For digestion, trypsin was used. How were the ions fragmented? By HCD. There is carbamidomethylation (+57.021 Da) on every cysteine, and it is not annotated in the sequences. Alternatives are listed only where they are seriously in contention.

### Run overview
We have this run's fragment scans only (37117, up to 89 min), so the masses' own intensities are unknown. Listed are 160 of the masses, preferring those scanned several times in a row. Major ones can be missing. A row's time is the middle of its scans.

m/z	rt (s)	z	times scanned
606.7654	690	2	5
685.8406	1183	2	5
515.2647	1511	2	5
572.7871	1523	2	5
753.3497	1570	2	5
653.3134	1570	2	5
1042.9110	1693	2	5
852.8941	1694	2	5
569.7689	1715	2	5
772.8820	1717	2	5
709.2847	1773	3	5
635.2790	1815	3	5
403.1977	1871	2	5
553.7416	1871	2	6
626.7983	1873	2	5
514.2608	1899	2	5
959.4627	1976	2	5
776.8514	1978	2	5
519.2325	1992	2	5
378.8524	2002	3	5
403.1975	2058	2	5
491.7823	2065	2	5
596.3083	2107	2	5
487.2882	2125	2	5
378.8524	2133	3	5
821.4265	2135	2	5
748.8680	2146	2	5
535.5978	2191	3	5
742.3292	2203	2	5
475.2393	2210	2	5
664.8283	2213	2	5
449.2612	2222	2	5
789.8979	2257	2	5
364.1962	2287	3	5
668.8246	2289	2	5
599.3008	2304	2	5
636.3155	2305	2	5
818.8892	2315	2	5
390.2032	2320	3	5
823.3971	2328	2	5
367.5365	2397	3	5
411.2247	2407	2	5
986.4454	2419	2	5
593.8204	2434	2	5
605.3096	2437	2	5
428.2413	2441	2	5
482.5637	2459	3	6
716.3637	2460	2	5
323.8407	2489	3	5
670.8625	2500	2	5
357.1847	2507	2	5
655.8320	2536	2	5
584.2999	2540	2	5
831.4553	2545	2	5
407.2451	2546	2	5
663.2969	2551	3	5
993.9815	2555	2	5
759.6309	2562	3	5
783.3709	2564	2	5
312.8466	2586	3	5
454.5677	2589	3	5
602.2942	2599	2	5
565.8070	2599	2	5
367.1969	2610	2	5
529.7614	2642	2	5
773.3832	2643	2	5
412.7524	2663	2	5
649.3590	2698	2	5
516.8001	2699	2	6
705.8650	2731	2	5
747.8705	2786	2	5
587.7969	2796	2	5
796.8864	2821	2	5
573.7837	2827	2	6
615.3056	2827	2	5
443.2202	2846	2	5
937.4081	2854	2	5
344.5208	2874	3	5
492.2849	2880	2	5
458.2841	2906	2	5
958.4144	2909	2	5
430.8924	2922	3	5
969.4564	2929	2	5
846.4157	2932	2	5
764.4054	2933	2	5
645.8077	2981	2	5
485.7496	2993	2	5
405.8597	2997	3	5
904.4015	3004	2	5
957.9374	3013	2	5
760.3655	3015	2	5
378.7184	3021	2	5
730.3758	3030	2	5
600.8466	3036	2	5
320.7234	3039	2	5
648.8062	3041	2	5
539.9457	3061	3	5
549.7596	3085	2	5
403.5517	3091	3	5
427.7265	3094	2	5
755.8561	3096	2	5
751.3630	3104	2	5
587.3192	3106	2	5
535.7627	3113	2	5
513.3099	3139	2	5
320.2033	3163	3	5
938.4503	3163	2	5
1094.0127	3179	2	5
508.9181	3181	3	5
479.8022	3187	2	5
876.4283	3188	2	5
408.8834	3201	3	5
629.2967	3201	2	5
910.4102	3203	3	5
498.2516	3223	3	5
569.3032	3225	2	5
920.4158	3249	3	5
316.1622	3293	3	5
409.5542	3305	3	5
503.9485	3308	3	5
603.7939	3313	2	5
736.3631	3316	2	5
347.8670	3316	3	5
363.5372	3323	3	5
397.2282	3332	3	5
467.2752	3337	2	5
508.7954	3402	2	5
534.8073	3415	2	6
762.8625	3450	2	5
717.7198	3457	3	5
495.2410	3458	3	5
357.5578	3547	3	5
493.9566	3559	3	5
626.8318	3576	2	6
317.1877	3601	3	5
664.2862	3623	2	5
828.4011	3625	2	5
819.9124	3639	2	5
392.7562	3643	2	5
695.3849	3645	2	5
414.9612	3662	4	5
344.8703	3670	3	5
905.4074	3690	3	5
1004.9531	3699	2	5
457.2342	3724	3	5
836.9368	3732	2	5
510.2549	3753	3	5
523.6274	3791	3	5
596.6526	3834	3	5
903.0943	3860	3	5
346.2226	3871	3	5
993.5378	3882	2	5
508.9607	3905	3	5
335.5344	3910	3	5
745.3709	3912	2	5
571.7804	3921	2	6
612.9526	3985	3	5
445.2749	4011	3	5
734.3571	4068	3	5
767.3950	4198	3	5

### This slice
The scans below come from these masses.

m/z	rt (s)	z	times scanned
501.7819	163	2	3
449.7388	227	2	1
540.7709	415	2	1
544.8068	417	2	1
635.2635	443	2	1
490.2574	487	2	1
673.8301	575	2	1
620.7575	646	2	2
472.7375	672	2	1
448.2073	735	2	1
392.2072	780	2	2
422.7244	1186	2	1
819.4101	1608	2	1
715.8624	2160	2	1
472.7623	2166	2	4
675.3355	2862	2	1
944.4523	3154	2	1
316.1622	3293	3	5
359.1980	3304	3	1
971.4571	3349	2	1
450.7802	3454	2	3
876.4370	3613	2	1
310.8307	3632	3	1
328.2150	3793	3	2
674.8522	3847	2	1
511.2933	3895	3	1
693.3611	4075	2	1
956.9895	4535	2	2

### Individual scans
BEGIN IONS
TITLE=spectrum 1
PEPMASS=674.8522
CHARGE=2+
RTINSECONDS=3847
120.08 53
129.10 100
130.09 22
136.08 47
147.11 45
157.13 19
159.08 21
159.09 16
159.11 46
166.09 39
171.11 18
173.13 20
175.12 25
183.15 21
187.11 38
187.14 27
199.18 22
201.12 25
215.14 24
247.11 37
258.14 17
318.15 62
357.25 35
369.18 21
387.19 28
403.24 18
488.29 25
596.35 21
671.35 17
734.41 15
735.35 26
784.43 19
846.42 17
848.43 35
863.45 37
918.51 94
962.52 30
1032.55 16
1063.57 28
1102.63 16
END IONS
Top hit: DGLTVEETFPLK
Probability correct: 95%
Matched peaks:
| m/z | ion |
|---|---|
| 129.10 | y1-18 |
| 120.08 | immonium F |
| 147.11 | y1 |
| 863.45 | y7 |
| 357.25 | y3 |
| 962.52 | y8 |
| 1063.57 | y9 |
| 387.19 | b4 |
| 130.09 | y1-17 |
| 369.18 | b4-18 |
| 846.42 | y7-17 |
| 258.14 | a3 |
| 734.41 | y6 |

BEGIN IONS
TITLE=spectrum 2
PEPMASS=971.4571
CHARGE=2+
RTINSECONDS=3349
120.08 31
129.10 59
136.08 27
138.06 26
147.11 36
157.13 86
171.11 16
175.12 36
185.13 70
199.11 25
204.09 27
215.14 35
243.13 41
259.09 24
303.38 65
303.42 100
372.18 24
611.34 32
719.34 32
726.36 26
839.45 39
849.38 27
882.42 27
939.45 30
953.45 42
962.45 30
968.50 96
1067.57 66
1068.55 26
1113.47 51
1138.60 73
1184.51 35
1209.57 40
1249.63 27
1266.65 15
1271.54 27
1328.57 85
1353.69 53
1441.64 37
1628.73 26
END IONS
Top hit: AIEDCSQAVELDSTYLK
Probability correct: 99%
Matched peaks:
| m/z | ion |
|---|---|
| 968.50 | y8 |
| 157.13 | a2 |
| 1138.60 | y10 |
| 185.13 | b2 |
| 1067.57 | y9 |
| 129.10 | y1-18 |
| 1353.69 | y12 |
| 243.13 | int(IE) |
| 839.45 | y7 |
| 147.11 | y1 |
| 215.14 | int(IE-28) |
| 611.34 | y5 |
| 962.45 | parent-18^2 |
| 1249.63 | y11-17 |
| 136.08 | immonium Y |
| 726.36 | y6 |
| 1628.73 | y14 |
| 171.11 | int(AV) |
| 1266.65 | y11 |

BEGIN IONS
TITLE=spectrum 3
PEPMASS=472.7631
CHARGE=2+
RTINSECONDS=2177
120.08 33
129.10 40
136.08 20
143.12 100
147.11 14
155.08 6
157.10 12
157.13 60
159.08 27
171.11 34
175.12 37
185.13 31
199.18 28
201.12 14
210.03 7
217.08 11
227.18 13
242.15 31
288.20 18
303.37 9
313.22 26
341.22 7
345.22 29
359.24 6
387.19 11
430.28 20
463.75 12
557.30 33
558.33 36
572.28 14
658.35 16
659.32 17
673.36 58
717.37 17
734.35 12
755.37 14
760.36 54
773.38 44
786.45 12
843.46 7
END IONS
Top hit: TGLDQAIAR
Probability correct: 99%
Matched peaks:
| m/z | ion |
|---|---|
| 673.36 | y6 |
| 175.12 | y1 |
| 558.33 | y5 |
| 159.08 | b2 |
| 430.28 | y4 |
| 786.45 | y7 |
| 387.19 | b4 |
| 843.46 | y8 |
| 359.24 | y3 |
Likely interfering peptide: GIDTPDGLR, charge 2, m/z 472.25; its peaks: b2 171.11, y2 288.20, y3 345.22, y5 557.30, y6 658.35, y7 773.38

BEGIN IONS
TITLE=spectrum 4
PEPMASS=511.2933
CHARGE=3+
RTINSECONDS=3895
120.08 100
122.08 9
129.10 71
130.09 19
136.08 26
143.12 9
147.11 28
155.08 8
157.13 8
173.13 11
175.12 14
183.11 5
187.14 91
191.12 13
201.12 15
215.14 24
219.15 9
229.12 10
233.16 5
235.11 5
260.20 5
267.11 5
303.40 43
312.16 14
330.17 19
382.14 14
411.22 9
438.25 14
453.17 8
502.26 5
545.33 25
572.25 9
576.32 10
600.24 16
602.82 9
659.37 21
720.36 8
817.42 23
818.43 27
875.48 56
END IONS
Top hit: TILDTLPSKSESLK
Probability correct: 85%
Matched peaks:
| m/z | ion |
|---|---|
| 187.14 | a2 |
| 129.10 | y1-18 |
| 875.48 | y8 |
| 147.11 | y1 |
| 215.14 | b2 |
| 659.37 | y12^2 |
| 330.17 | int(LDT) |
| 130.09 | y1-17 |
| 312.16 | int(LDT-18) |
| 438.25 | y8^2 |
| 602.82 | y11^2 |
| 260.20 | y2 |

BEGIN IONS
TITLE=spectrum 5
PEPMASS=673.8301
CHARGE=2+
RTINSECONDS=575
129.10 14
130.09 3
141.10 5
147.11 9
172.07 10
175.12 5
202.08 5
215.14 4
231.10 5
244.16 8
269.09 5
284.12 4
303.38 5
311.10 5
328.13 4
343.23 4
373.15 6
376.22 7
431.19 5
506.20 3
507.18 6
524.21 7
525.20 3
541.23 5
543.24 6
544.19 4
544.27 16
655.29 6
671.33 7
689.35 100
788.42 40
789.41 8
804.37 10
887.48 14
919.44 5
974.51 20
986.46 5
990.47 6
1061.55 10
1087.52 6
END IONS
Top hit: GNNSSVVPTDTQK
Probability correct: 99%
Matched peaks:
| m/z | ion |
|---|---|
| 689.35 | y6 |
| 788.42 | y7 |
| 974.51 | y9 |
| 887.48 | y8 |
| 129.10 | y1-18 |
| 172.07 | b2 |
| 1061.55 | y10 |
| 147.11 | y1 |
| 671.33 | y6-18 |
| 376.22 | y3 |
| 373.15 | b4 |
| 543.24 | int(PTDTQ) |
| 541.23 | b6-18 |
| 202.08 | int(NS) |
| 269.09 | b3-17 |
| 130.09 | y1-17 |

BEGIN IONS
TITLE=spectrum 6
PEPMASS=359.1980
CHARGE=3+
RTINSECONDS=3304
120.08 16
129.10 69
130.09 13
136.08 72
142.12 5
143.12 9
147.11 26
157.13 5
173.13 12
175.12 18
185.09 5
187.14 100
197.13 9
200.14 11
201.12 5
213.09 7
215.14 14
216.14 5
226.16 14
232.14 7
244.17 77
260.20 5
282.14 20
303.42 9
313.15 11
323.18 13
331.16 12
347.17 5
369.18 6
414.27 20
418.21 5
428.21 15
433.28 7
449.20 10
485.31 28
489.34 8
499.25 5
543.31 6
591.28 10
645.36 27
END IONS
Top hit: SKDPYAGLPK
Probability correct: 99%
Matched peaks:
| m/z | ion |
|---|---|
| 244.17 | y2 |
| 136.08 | immonium Y |
| 129.10 | y1-18 |
| 485.31 | y5 |
| 147.11 | y1 |
| 414.27 | y4 |
| 428.21 | b4 |
| 226.16 | y2-18 |
| 130.09 | y1-17 |
| 331.16 | b3 |
| 313.15 | b3-18 |
| 591.28 | b5 |
| 213.09 | int(DP) |
| 216.14 | b2 |
| 185.09 | int(DP-28) |

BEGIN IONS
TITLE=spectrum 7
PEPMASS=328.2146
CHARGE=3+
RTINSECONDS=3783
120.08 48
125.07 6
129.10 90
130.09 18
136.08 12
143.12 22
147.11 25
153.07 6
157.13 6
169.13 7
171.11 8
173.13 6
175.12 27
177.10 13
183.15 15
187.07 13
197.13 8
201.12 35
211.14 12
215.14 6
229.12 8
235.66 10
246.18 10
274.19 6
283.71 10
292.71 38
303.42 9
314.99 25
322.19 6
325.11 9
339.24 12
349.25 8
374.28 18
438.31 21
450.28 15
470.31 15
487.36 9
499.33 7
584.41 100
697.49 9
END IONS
Top hit: VADIPIKVK
Probability correct: 99%
Matched peaks:
| m/z | ion |
|---|---|
| 584.41 | y5 |
| 129.10 | y1-18 |
| 292.71 | y5^2 |
| 147.11 | y1 |
| 143.12 | a2 |
| 438.31 | int(PIKV) |
| 130.09 | y1-17 |
| 374.28 | y3 |
| 339.24 | int(PIK) |
| 246.18 | y2 |
| 487.36 | y4 |
| 171.11 | b2 |
| 349.25 | y6^2 |

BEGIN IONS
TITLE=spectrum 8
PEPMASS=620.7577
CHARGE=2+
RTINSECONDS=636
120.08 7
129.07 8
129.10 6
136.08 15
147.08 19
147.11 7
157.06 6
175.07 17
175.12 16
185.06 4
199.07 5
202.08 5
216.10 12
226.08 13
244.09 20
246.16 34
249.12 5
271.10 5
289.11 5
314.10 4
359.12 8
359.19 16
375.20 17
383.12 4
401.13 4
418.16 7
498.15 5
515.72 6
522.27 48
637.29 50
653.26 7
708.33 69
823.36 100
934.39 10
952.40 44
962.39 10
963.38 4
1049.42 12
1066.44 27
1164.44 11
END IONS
Top hit: SSNEDADFEAR
Probability correct: 99%
Matched peaks:
| m/z | ion |
|---|---|
| 823.36 | y7 |
| 708.33 | y6 |
| 637.29 | y5 |
| 522.27 | y4 |
| 952.40 | y8 |
| 246.16 | y2 |
| 1066.44 | y9 |
| 244.09 | int(NE) |
| 147.08 | a2 |
| 175.07 | b2 |
| 375.20 | y3 |
| 175.12 | y1 |
| 226.08 | int(NE-18) |
| 216.10 | int(NE-28) |
| 1049.42 | y9-17 |
| 934.39 | y8-18 |
| 359.12 | int(NED) |
| 418.16 | b4 |
| 120.08 | immonium F |
| 157.06 | b2-18 |
| 289.11 | b3 |
| 202.08 | int(SN) |
| 271.10 | b3-18 |
| 401.13 | b4-17 |

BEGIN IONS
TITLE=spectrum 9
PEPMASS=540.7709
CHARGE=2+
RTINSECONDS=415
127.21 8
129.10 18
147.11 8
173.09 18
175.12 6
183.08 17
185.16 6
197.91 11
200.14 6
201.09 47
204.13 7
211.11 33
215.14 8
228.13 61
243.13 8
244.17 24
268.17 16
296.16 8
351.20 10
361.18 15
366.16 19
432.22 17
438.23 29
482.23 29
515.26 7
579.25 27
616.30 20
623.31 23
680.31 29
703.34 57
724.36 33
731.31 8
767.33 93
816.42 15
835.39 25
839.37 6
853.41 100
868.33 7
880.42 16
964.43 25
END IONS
Top hit: VQETGQSFGK
Probability correct: 99%
Matched peaks:
| m/z | ion |
|---|---|
| 853.41 | y8 |
| 228.13 | b2 |
| 724.36 | y7 |
| 211.11 | b2-17 |
| 482.23 | y9-18^2 |
| 438.23 | y4 |
| 835.39 | y8-18 |
| 964.43 | y9-17 |
| 623.31 | y6 |
| 129.10 | y1-18 |
| 351.20 | y3 |
| 147.11 | y1 |
| 204.13 | y2 |
| 200.14 | a2 |
Likely interfering peptide: EAISTM[Oxidation]AGER, charge 2, m/z 540.75; its peaks: y1 175.12, b2 201.09, y3 361.18, y4 432.22, y6 680.31, y7 767.33, y8 880.42

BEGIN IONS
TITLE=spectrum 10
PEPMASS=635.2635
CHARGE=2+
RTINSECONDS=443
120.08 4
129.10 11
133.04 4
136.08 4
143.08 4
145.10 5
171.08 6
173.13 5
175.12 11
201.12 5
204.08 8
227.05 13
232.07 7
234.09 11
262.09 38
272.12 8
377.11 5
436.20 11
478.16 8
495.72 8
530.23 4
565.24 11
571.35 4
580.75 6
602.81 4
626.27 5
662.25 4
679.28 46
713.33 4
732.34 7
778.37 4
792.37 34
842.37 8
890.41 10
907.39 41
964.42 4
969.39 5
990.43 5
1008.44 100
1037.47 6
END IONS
Top hit: TCTDINECTR
Probability correct: 99%
Matched peaks:
| m/z | ion |
|---|---|
| 1008.44 | y8 |
| 679.28 | y5 |
| 907.39 | y7 |
| 262.09 | b2 |
| 792.37 | y6 |
| 436.20 | y3 |
| 234.09 | a2 |
| 175.12 | y1 |
| 565.24 | y4 |
| 478.16 | b4 |
| 495.72 | y8-18^2 |
| 377.11 | int(CTD) |
| 990.43 | y8-18 |
| 133.04 | immonium C(cam) |
| 662.25 | y5-17 |

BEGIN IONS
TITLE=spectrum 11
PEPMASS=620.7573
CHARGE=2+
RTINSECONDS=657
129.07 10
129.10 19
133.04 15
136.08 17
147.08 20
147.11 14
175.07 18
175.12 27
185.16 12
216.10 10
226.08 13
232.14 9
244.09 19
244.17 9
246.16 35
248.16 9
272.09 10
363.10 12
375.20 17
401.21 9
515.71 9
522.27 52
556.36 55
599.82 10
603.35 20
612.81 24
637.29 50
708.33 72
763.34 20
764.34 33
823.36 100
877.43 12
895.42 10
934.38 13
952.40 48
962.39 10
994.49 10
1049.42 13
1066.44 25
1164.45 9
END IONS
The same precursor as scan 8 and at about the same time. Shared peaks include that scan's y2, y3, y4, y5, y6, y7, y8 and y9.
Top hit: SSNEDADFEAR
Probability correct: 99%
Matched peaks:
| m/z | ion |
|---|---|
| 823.36 | y7 |
| 708.33 | y6 |
| 522.27 | y4 |
| 637.29 | y5 |
| 952.40 | y8 |
| 246.16 | y2 |
| 175.12 | y1 |
| 1066.44 | y9 |
| 147.08 | a2 |
| 244.09 | int(NE) |
| 175.07 | b2 |
| 375.20 | y3 |
| 226.08 | int(NE-18) |
| 1049.42 | y9-17 |
| 934.38 | y8-18 |
| 272.09 | b3-17 |
| 216.10 | int(NE-28) |

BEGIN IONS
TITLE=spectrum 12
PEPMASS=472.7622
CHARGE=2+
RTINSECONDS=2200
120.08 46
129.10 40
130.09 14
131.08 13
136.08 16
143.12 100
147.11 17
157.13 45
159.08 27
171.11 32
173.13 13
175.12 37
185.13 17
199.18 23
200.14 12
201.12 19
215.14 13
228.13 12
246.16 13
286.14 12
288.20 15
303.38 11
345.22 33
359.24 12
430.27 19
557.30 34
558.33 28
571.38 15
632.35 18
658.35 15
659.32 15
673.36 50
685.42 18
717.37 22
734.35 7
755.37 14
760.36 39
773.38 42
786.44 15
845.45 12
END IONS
Same precursor as scan 3 and at about the same time. Recurring here: scan 3's b2, y1, y3, y4, y5, y6 and y7.
Top hit: TGLDQAIAR
Probability correct: 99%
Matched peaks:
| m/z | ion |
|---|---|
| 673.36 | y6 |
| 175.12 | y1 |
| 558.33 | y5 |
| 159.08 | b2 |
| 430.27 | y4 |
| 786.44 | y7 |
| 246.16 | y2 |
| 131.08 | a2 |
| 359.24 | y3 |
Likely interfering peptide: GIDTPDGLR, charge 2, m/z 472.25; its peaks: b2 171.11, b3 286.14, y2 288.20, y3 345.22, y5 557.30, y6 658.35, y7 773.38

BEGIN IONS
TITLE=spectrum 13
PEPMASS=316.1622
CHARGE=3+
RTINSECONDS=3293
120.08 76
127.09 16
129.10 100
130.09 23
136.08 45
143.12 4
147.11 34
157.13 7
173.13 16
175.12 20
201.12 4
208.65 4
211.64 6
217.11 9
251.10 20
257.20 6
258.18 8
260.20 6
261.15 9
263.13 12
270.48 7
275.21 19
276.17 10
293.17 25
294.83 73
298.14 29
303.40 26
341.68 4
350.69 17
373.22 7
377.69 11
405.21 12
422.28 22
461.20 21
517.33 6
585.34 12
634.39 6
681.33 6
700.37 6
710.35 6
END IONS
Top hit: M[Oxidation]VDYFKK
Probability correct: 99%
Matched peaks:
| m/z | ion |
|---|---|
| 129.10 | y1-18 |
| 120.08 | immonium F |
| 294.83 | parent-64^3 |
| 136.08 | immonium Y |
| 147.11 | y1 |
| 298.14 | b3-64 |
| 293.17 | y4^2 |
| 130.09 | y1-17 |
| 422.28 | y3 |
| 461.20 | b4-64 |
| 275.21 | y2 |
| 350.69 | y5^2 |
| 585.34 | y4 |
| 258.18 | y2-17 |
| 211.64 | y3^2 |
| 700.37 | y5 |
| 257.20 | y2-18 |
| 341.68 | y5-18^2 |

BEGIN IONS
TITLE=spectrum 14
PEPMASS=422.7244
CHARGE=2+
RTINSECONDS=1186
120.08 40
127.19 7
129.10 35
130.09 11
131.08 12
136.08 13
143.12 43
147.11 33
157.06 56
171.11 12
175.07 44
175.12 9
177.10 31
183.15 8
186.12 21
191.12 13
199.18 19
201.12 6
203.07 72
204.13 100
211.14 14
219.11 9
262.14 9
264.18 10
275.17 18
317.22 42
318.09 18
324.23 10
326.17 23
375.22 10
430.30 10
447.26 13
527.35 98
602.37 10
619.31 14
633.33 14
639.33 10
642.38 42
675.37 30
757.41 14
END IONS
Top hit: SDDPLLGK
Probability correct: 99%
Matched peaks:
| m/z | ion |
|---|---|
| 204.13 | y2 |
| 527.35 | y5 |
| 203.07 | b2 |
| 175.07 | a2 |
| 143.12 | int(LG-28) |
| 642.38 | y6 |
| 317.22 | y3 |
| 129.10 | y1-18 |
| 147.11 | y1 |
| 326.17 | int(DPL) |
| 186.12 | y2-18 |
| 318.09 | b3 |
| 757.41 | y7 |
| 211.14 | int(PL) |
| 171.11 | int(LG) |
| 130.09 | y1-17 |
| 430.30 | y4 |
| 264.18 | y5^2 |
| 324.23 | int(PLL) |
| 183.15 | int(PL-28) |

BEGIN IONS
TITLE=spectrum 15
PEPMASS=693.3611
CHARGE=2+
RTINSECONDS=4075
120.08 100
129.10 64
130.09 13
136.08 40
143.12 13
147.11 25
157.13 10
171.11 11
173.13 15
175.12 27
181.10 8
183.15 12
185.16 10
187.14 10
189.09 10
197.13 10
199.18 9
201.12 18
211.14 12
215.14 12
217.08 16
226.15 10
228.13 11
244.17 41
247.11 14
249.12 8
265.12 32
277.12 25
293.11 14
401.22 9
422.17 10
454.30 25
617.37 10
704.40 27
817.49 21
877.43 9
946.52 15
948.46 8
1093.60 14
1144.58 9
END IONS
Top hit: EYFEISYPLPK
Probability correct: 90%
Matched peaks:
| m/z | ion |
|---|---|
| 120.08 | immonium F |
| 129.10 | y1-18 |
| 244.17 | y2 |
| 136.08 | immonium Y |
| 265.12 | a2 |
| 704.40 | y6 |
| 147.11 | y1 |
| 277.12 | int(FE) |
| 454.30 | y4 |
| 817.49 | y7 |
| 201.12 | int(IS) |
| 946.52 | y8 |
| 173.13 | int(IS-28) |
| 293.11 | b2 |
| 1093.60 | y9 |
| 130.09 | y1-17 |
| 183.15 | int(PL-28) |
| 211.14 | int(PL) |
| 617.37 | y5 |
| 422.17 | b3-18 |
| 226.15 | y2-18 |
| 249.12 | int(FE-28) |

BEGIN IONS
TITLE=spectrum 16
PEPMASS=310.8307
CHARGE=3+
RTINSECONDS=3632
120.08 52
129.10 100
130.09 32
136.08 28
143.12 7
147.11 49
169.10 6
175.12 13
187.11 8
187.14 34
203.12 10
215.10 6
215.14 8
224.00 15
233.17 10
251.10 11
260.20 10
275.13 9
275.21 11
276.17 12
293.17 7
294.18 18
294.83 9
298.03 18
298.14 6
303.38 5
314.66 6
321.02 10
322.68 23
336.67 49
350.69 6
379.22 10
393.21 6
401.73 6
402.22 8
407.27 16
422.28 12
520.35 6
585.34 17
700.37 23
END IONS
Compared with scan 13, the neutral mass is about 15.99 Da lighter. The peaks in common include scan 13's y1, y2, y3, y4, y4^2, y5 and y5^2.
Top hit: MVDYFKK
Probability correct: 99%
Matched peaks:
| m/z | ion |
|---|---|
| 129.10 | y1-18 |
| 120.08 | immonium F |
| 147.11 | y1 |
| 130.09 | y1-17 |
| 136.08 | immonium Y |
| 700.37 | y5 |
| 585.34 | y4 |
| 422.28 | y3 |
| 275.21 | y2 |
| 203.12 | a2 |
| 293.17 | y4^2 |
| 350.69 | y5^2 |

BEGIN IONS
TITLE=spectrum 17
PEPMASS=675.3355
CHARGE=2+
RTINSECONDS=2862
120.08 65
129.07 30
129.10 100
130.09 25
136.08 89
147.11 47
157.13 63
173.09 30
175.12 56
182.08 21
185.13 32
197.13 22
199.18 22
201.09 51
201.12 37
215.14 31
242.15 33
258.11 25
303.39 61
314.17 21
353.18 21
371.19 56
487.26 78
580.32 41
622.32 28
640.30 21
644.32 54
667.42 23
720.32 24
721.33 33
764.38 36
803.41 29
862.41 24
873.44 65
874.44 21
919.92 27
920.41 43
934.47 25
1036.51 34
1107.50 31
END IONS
Top hit: EALYGTLDPNTR
Probability correct: 90%
Matched peaks:
| m/z | ion |
|---|---|
| 136.08 | immonium Y |
| 487.26 | y4 |
| 873.44 | y8 |
| 175.12 | y1 |
| 201.09 | b2 |
| 1036.51 | y9 |
| 173.09 | a2 |
| 314.17 | b3 |

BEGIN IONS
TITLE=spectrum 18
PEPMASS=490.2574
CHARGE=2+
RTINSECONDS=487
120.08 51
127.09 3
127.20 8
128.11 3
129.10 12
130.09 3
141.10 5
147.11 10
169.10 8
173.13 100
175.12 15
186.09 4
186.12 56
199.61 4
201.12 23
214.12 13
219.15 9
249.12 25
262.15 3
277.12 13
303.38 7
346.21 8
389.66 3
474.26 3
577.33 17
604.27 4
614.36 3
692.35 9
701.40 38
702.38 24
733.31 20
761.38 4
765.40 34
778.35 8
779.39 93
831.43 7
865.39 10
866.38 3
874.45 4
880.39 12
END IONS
Top hit: unassigned

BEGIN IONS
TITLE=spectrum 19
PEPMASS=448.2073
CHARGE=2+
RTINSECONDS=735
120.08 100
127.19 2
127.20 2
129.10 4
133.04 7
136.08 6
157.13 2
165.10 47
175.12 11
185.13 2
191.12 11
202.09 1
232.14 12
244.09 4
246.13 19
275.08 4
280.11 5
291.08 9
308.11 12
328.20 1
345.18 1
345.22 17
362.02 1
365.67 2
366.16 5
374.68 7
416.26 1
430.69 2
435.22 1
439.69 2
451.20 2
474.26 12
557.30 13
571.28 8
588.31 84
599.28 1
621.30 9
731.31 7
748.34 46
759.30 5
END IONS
Top hit: FCNELGR
Probability correct: 99%
Matched peaks:
| m/z | ion |
|---|---|
| 120.08 | immonium F |
| 588.31 | y5 |
| 748.34 | y6 |
| 345.22 | y3 |
| 308.11 | b2 |
| 232.14 | y2 |
| 474.26 | y4 |
| 175.12 | y1 |
| 571.28 | y5-17 |
| 374.68 | y6^2 |
| 133.04 | immonium C(cam) |
| 731.31 | y6-17 |
| 280.11 | a2 |
| 366.16 | y6-17^2 |
| 275.08 | int(CN) |
| 244.09 | int(NE) |
| 365.67 | y6-18^2 |
| 439.69 | parent-17^2 |
| 328.20 | y3-17 |

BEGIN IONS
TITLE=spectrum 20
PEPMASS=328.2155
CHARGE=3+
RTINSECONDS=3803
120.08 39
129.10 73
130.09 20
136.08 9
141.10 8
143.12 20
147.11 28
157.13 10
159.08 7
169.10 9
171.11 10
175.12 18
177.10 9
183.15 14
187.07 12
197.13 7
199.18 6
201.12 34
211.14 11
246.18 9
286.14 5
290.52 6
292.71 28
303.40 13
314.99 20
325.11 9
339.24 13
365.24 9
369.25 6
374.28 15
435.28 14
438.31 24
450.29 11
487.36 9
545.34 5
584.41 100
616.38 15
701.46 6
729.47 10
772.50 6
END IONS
The same precursor as scan 7 and at about the same time. Recurring here: that scan's b2, y1, y2, y3, y4, y5 and y5^2.
Top hit: VADIPIKVK
Probability correct: 99%
Matched peaks:
| m/z | ion |
|---|---|
| 584.41 | y5 |
| 129.10 | y1-18 |
| 292.71 | y5^2 |
| 147.11 | y1 |
| 438.31 | int(PIKV) |
| 143.12 | a2 |
| 130.09 | y1-17 |
| 374.28 | y3 |
| 339.24 | int(PIK) |
| 171.11 | b2 |
| 487.36 | y4 |
| 246.18 | y2 |
| 286.14 | b3 |
Likely interfering peptide: AAILALKER, charge 3, m/z 328.88; its peaks: y1 175.12, b4 369.25, y4 545.34, y5 616.38, y6 729.47

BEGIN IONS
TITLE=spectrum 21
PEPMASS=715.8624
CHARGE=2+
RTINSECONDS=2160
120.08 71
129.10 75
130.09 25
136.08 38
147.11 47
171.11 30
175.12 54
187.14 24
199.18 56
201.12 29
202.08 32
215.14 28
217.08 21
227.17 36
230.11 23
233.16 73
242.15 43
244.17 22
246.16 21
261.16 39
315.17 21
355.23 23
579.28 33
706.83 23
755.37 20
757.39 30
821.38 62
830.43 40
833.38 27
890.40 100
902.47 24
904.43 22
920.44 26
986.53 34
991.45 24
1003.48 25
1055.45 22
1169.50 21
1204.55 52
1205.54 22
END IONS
Top hit: LISNLGSEQQDAR
Probability correct: 99%
Matched peaks:
| m/z | ion |
|---|---|
| 890.40 | y8 |
| 199.18 | a2 |
| 175.12 | y1 |
| 1204.55 | y11 |
| 227.17 | b2 |
| 833.38 | y7 |
| 1003.48 | y9 |
| 315.17 | int(ISN) |
| 246.16 | y2 |
Likely interfering peptide: LFNSM[Oxidation]GNAGEM[Oxidation]VK, charge 2, m/z 715.33; its peaks: y1 147.11, b2 261.16, y5 579.28, y8 821.38, y10 1055.45, y11 1169.50

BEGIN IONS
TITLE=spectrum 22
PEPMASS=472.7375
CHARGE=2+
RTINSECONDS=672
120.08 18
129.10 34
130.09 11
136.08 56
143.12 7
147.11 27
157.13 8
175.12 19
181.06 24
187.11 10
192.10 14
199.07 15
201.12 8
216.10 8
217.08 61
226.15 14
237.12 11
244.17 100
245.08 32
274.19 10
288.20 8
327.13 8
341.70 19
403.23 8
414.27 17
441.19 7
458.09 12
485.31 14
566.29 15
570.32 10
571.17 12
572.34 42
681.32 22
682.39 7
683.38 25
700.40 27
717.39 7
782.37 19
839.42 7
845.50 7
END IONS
Top hit: DEQSAGLPK
Probability correct: 99%
Matched peaks:
| m/z | ion |
|---|---|
| 244.17 | y2 |
| 217.08 | a2 |
| 572.34 | y6 |
| 129.10 | y1-18 |
| 245.08 | b2 |
| 147.11 | y1 |
| 700.40 | y7 |
| 341.70 | y7-18^2 |
| 414.27 | y4 |
| 226.15 | y2-18 |
| 485.31 | y5 |
| 130.09 | y1-17 |
| 216.10 | int(QS) |
| 682.39 | y7-18 |
Likely interfering peptide: YTDYEVR, charge 2, m/z 473.22; its peaks: y1 175.12, y2 274.19, y3 403.23, y4 566.29, y5 681.32, y6 782.37

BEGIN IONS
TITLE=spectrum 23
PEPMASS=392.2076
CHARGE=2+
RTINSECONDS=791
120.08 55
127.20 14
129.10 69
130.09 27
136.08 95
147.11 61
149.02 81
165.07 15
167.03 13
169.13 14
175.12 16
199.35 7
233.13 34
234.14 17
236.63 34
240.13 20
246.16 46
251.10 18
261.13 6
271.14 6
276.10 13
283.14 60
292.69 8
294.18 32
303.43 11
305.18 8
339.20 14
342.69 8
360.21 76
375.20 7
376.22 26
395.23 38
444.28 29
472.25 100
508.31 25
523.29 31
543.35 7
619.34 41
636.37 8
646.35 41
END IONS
Top hit: M[Oxidation]LFAGTK
Probability correct: 80%
Runners-up: M[Oxidation]IAFGTK 20%
More than one sequence is compatible with the scan.
Matched peaks for the leading candidate:
| m/z | ion |
|---|---|
| 472.25 | b5-64 |
| 360.21 | parent-64^2 |
| 129.10 | y1-18 |
| 147.11 | y1 |
| 120.08 | immonium F |
| 619.34 | y6-17 |
| 233.13 | a2 |
| 523.29 | y5 |
| 130.09 | y1-17 |
| 376.22 | y4 |
| 636.37 | y6 |
| 305.18 | y3 |
| 261.13 | b2 |

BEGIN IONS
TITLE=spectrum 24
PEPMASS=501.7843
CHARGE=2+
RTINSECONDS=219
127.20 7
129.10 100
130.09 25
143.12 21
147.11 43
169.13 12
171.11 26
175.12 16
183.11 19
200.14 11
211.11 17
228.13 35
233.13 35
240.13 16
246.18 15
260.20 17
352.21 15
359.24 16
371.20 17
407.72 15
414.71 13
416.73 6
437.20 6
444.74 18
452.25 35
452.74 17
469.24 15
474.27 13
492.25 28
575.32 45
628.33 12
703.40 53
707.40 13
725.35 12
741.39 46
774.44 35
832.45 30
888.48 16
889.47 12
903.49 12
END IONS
Top hit: VAEKTDLAR
Probability correct: 98%
Matched peaks:
| m/z | ion |
|---|---|
| 703.40 | y6 |
| 575.32 | y5 |
| 452.25 | y8^2 |
| 832.45 | y7 |
| 171.11 | b2 |
| 143.12 | a2 |
| 175.12 | y1 |
| 359.24 | y3 |
| 352.21 | y6^2 |
| 407.72 | y7-18^2 |
| 474.27 | y4 |
| 903.49 | y8 |
| 416.73 | y7^2 |

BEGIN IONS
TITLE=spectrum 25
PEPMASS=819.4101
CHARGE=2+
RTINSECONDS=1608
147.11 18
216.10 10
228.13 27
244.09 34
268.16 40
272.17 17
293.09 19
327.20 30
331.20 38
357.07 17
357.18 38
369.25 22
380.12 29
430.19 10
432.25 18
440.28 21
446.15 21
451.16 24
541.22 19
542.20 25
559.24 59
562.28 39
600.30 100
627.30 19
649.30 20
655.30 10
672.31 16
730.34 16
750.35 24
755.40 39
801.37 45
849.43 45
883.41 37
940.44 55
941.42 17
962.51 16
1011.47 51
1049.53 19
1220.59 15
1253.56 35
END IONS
Top hit: VSTEGNSIVTSPGSSSK picked at isotope +1
Probability correct: 99%
Matched peaks:
| m/z | ion |
|---|---|
| 849.43 | y9 |
| 562.28 | y6 |
| 750.35 | y8 |
| 649.30 | y7 |
| 1049.53 | y11 |
| 147.11 | y1 |
| 962.51 | y10 |
| 1220.59 | y13 |

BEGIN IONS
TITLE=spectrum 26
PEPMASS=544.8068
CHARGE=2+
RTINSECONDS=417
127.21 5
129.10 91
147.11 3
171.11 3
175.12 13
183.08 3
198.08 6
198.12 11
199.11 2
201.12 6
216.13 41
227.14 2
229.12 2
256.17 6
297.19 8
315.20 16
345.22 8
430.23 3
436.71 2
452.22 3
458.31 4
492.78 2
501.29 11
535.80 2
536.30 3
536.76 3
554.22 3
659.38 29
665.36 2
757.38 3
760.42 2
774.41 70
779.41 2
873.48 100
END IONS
Top hit: SKVDNSIAVR
Probability correct: 98%
Matched peaks:
| m/z | ion |
|---|---|
| 873.48 | y8 |
| 774.41 | y7 |
| 216.13 | b2 |
| 659.38 | y6 |
| 315.20 | b3 |
| 175.12 | y1 |
| 501.29 | y9^2 |
| 198.12 | b2-18 |
| 297.19 | b3-18 |
| 345.22 | y3 |
| 201.12 | int(SI) |
| 458.31 | y4 |
| 536.30 | parent-17^2 |
| 171.11 | int(AV) |
| 430.23 | b4 |
| 757.38 | y7-17 |
| 199.11 | b2-17 |
| 535.80 | parent-18^2 |
| 492.78 | y9-17^2 |

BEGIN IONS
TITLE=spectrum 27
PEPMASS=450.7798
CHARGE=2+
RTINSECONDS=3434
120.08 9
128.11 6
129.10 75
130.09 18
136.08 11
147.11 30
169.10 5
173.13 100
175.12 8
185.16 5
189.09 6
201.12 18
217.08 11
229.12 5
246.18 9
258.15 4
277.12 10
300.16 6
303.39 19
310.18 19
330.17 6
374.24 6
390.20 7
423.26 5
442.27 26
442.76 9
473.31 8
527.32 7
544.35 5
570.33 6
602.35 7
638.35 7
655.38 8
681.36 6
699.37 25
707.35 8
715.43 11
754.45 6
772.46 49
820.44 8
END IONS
Top hit: KDIAVGVAK
Probability correct: 85%
Matched peaks:
| m/z | ion |
|---|---|
| 129.10 | y1-18 |
| 772.46 | y8 |
| 147.11 | y1 |
| 442.27 | parent-17^2 |
| 130.09 | y1-17 |
| 201.12 | y2-17 |
| 473.31 | y5 |
| 527.32 | b5 |
| 300.16 | int(DIA) |
| 754.45 | b8 |
| 374.24 | y4 |
| 544.35 | y6 |

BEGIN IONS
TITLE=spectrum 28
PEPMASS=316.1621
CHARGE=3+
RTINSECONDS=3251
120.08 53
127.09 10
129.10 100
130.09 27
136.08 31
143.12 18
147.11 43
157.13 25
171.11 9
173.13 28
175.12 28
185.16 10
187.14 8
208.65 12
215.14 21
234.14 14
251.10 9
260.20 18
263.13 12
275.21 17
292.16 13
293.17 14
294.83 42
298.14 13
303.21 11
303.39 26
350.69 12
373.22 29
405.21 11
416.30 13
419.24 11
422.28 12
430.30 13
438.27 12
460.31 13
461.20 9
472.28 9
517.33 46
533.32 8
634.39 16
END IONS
The same precursor as scan 13. Shared peaks include scan 13's y1, y2, y3, y4^2 and y5^2.
Top hit: M[Oxidation]VDYFKK
Probability correct: 99%
Matched peaks:
| m/z | ion |
|---|---|
| 129.10 | y1-18 |
| 120.08 | immonium F |
| 147.11 | y1 |
| 294.83 | parent-64^3 |
| 136.08 | immonium Y |
| 130.09 | y1-17 |
| 275.21 | y2 |
| 293.17 | y4^2 |
| 298.14 | b3-64 |
| 422.28 | y3 |
| 350.69 | y5^2 |
| 461.20 | b4-64 |

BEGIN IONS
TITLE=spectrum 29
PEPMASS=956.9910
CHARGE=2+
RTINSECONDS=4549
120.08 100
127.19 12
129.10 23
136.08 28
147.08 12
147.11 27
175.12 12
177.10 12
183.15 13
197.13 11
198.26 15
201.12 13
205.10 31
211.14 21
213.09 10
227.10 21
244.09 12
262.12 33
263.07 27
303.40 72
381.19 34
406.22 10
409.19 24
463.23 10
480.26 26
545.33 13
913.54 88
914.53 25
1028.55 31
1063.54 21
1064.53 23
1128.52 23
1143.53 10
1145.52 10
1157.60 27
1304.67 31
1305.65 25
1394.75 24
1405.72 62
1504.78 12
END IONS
Top hit: GFGFVTFEDPTAVDAVLK
Probability correct: 99%
Matched peaks:
| m/z | ion |
|---|---|
| 120.08 | immonium F |
| 913.54 | y9 |
| 1405.72 | y13 |
| 381.19 | a4 |
| 262.12 | b3 |
| 1304.67 | y12 |
| 205.10 | b2 |
| 1028.55 | y10 |
| 147.11 | y1 |
| 1157.60 | y11 |
| 409.19 | b4 |
| 129.10 | y1-18 |
| 201.12 | int(VT) |
| 545.33 | y5 |
| 1504.78 | y14 |
| 177.10 | a2 |
| 213.09 | int(DP) |

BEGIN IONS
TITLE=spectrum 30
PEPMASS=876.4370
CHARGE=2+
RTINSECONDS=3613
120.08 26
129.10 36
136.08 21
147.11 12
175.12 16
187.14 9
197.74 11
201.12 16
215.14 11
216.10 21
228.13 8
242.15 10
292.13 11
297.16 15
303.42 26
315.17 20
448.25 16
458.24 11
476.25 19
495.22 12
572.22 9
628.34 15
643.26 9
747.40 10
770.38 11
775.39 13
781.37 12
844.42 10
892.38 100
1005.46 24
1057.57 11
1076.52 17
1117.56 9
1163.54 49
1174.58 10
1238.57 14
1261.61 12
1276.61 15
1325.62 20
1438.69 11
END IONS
Top hit: LASGFISALPQGDTSCK
Probability correct: 75%
Runners-up: LASGFLSALPQGDTSCK 15%
I/L variants: identical fragment masses.
Matched peaks for the leading candidate:
| m/z | ion |
|---|---|
| 892.38 | y8 |
| 1163.54 | y11 |
| 129.10 | y1-18 |
| 120.08 | immonium F |
| 1005.46 | y9 |
| 216.10 | int(ASG) |
| 476.25 | b5 |
| 448.25 | a5 |
| 201.12 | int(IS) |
| 1276.61 | y12 |
| 495.22 | y4 |
| 147.11 | y1 |
| 292.13 | int(SGF) |
| 458.24 | b5-18 |
| 747.40 | b8 |

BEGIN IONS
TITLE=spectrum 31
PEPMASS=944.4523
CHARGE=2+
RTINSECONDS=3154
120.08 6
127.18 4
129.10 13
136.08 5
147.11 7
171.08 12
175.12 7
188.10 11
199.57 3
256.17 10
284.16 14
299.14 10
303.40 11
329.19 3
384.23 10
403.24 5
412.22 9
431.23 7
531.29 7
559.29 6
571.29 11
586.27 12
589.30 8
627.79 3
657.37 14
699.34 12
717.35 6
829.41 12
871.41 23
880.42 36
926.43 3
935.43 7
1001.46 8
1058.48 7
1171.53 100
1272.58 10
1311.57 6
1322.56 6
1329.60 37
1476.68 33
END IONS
Top hit: GAP[Oxidation]GIFGTP[Oxidation]GGDGDSGLAGPR
Probability correct: 75%
Matched peaks:
| m/z | ion |
|---|---|
| 1171.53 | y13 |
| 1329.60 | y15 |
| 880.42 | y19^2 |
| 1476.68 | y16 |
| 871.41 | y19-18^2 |
| 657.37 | y7 |
| 284.16 | int(P[Oxidation]GI) |
| 586.27 | y13^2 |
| 829.41 | y9 |
| 699.34 | b8-18 |
| 171.08 | int(P[Oxidation]G) |
| 299.14 | b4 |
| 1272.58 | y14 |
| 384.23 | a5 |
| 412.22 | b5 |
| 589.30 | int(P[Oxidation]GIFGT) |
| 1001.46 | y11 |
| 431.23 | int(P[Oxidation]GIF) |
| 935.43 | parent-18^2 |
| 531.29 | a6 |
| 1058.48 | y12 |
| 175.12 | y1 |
| 717.35 | b8 |
| 120.08 | immonium F |
| 559.29 | b6 |
| 1311.57 | y15-18 |
| 627.79 | y14-18^2 |
| 926.43 | b11-18 |
| 329.19 | y3 |

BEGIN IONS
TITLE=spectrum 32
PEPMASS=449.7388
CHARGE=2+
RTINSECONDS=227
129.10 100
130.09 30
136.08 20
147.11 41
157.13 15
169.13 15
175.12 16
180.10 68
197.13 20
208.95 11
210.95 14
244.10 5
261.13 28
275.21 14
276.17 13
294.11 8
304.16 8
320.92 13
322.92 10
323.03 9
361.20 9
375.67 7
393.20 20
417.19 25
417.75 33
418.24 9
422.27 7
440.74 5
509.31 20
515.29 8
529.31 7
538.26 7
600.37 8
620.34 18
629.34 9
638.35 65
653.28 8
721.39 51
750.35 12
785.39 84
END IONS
Top hit: IM[Oxidation]ESFKK
Probability correct: 75%
Runners-up: LM[Oxidation]ESFKK 25%
I/L variants: identical fragment masses.
Matched peaks for the leading candidate:
| m/z | ion |
|---|---|
| 129.10 | y1-18 |
| 785.39 | y6 |
| 638.35 | y5 |
| 721.39 | y6-64 |
| 147.11 | y1 |
| 130.09 | y1-17 |
| 261.13 | b2 |
| 393.20 | y6^2 |
| 509.31 | y4 |
| 197.13 | b2-64 |
| 620.34 | y5-18 |
| 275.21 | y2 |
| 361.20 | y6-64^2 |

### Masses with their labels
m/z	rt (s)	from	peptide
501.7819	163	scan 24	VAEKTDLAR
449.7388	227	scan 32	IM[Oxidation]ESFKK (I or L uncertain)
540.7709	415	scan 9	VQETGQSFGK
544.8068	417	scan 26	SKVDNSIAVR
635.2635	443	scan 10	TCTDINECTR
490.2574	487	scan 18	not assigned
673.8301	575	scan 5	GNNSSVVPTDTQK
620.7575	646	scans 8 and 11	SSNEDADFEAR
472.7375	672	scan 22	DEQSAGLPK
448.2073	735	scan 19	FCNELGR
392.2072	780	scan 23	M[Oxidation]LFAGTK (uncertain)
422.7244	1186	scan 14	SDDPLLGK
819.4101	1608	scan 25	VSTEGNSIVTSPGSSSK picked at isotope +1
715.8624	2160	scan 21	LISNLGSEQQDAR
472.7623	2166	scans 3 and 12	TGLDQAIAR
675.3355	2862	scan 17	EALYGTLDPNTR
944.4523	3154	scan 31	GAP[Oxidation]GIFGTP[Oxidation]GGDGDSGLAGPR (uncertain)
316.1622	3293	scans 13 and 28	M[Oxidation]VDYFKK
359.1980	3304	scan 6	SKDPYAGLPK
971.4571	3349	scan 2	AIEDCSQAVELDSTYLK
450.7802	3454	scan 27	KDIAVGVAK
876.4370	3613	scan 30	LASGFISALPQGDTSCK (I or L uncertain)
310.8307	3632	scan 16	MVDYFKK
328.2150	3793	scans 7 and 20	VADIPIKVK
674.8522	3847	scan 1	DGLTVEETFPLK
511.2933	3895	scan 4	TILDTLPSKSESLK
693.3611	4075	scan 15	EYFEISYPLPK
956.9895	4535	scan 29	GFGFVTFEDPTAVDAVLK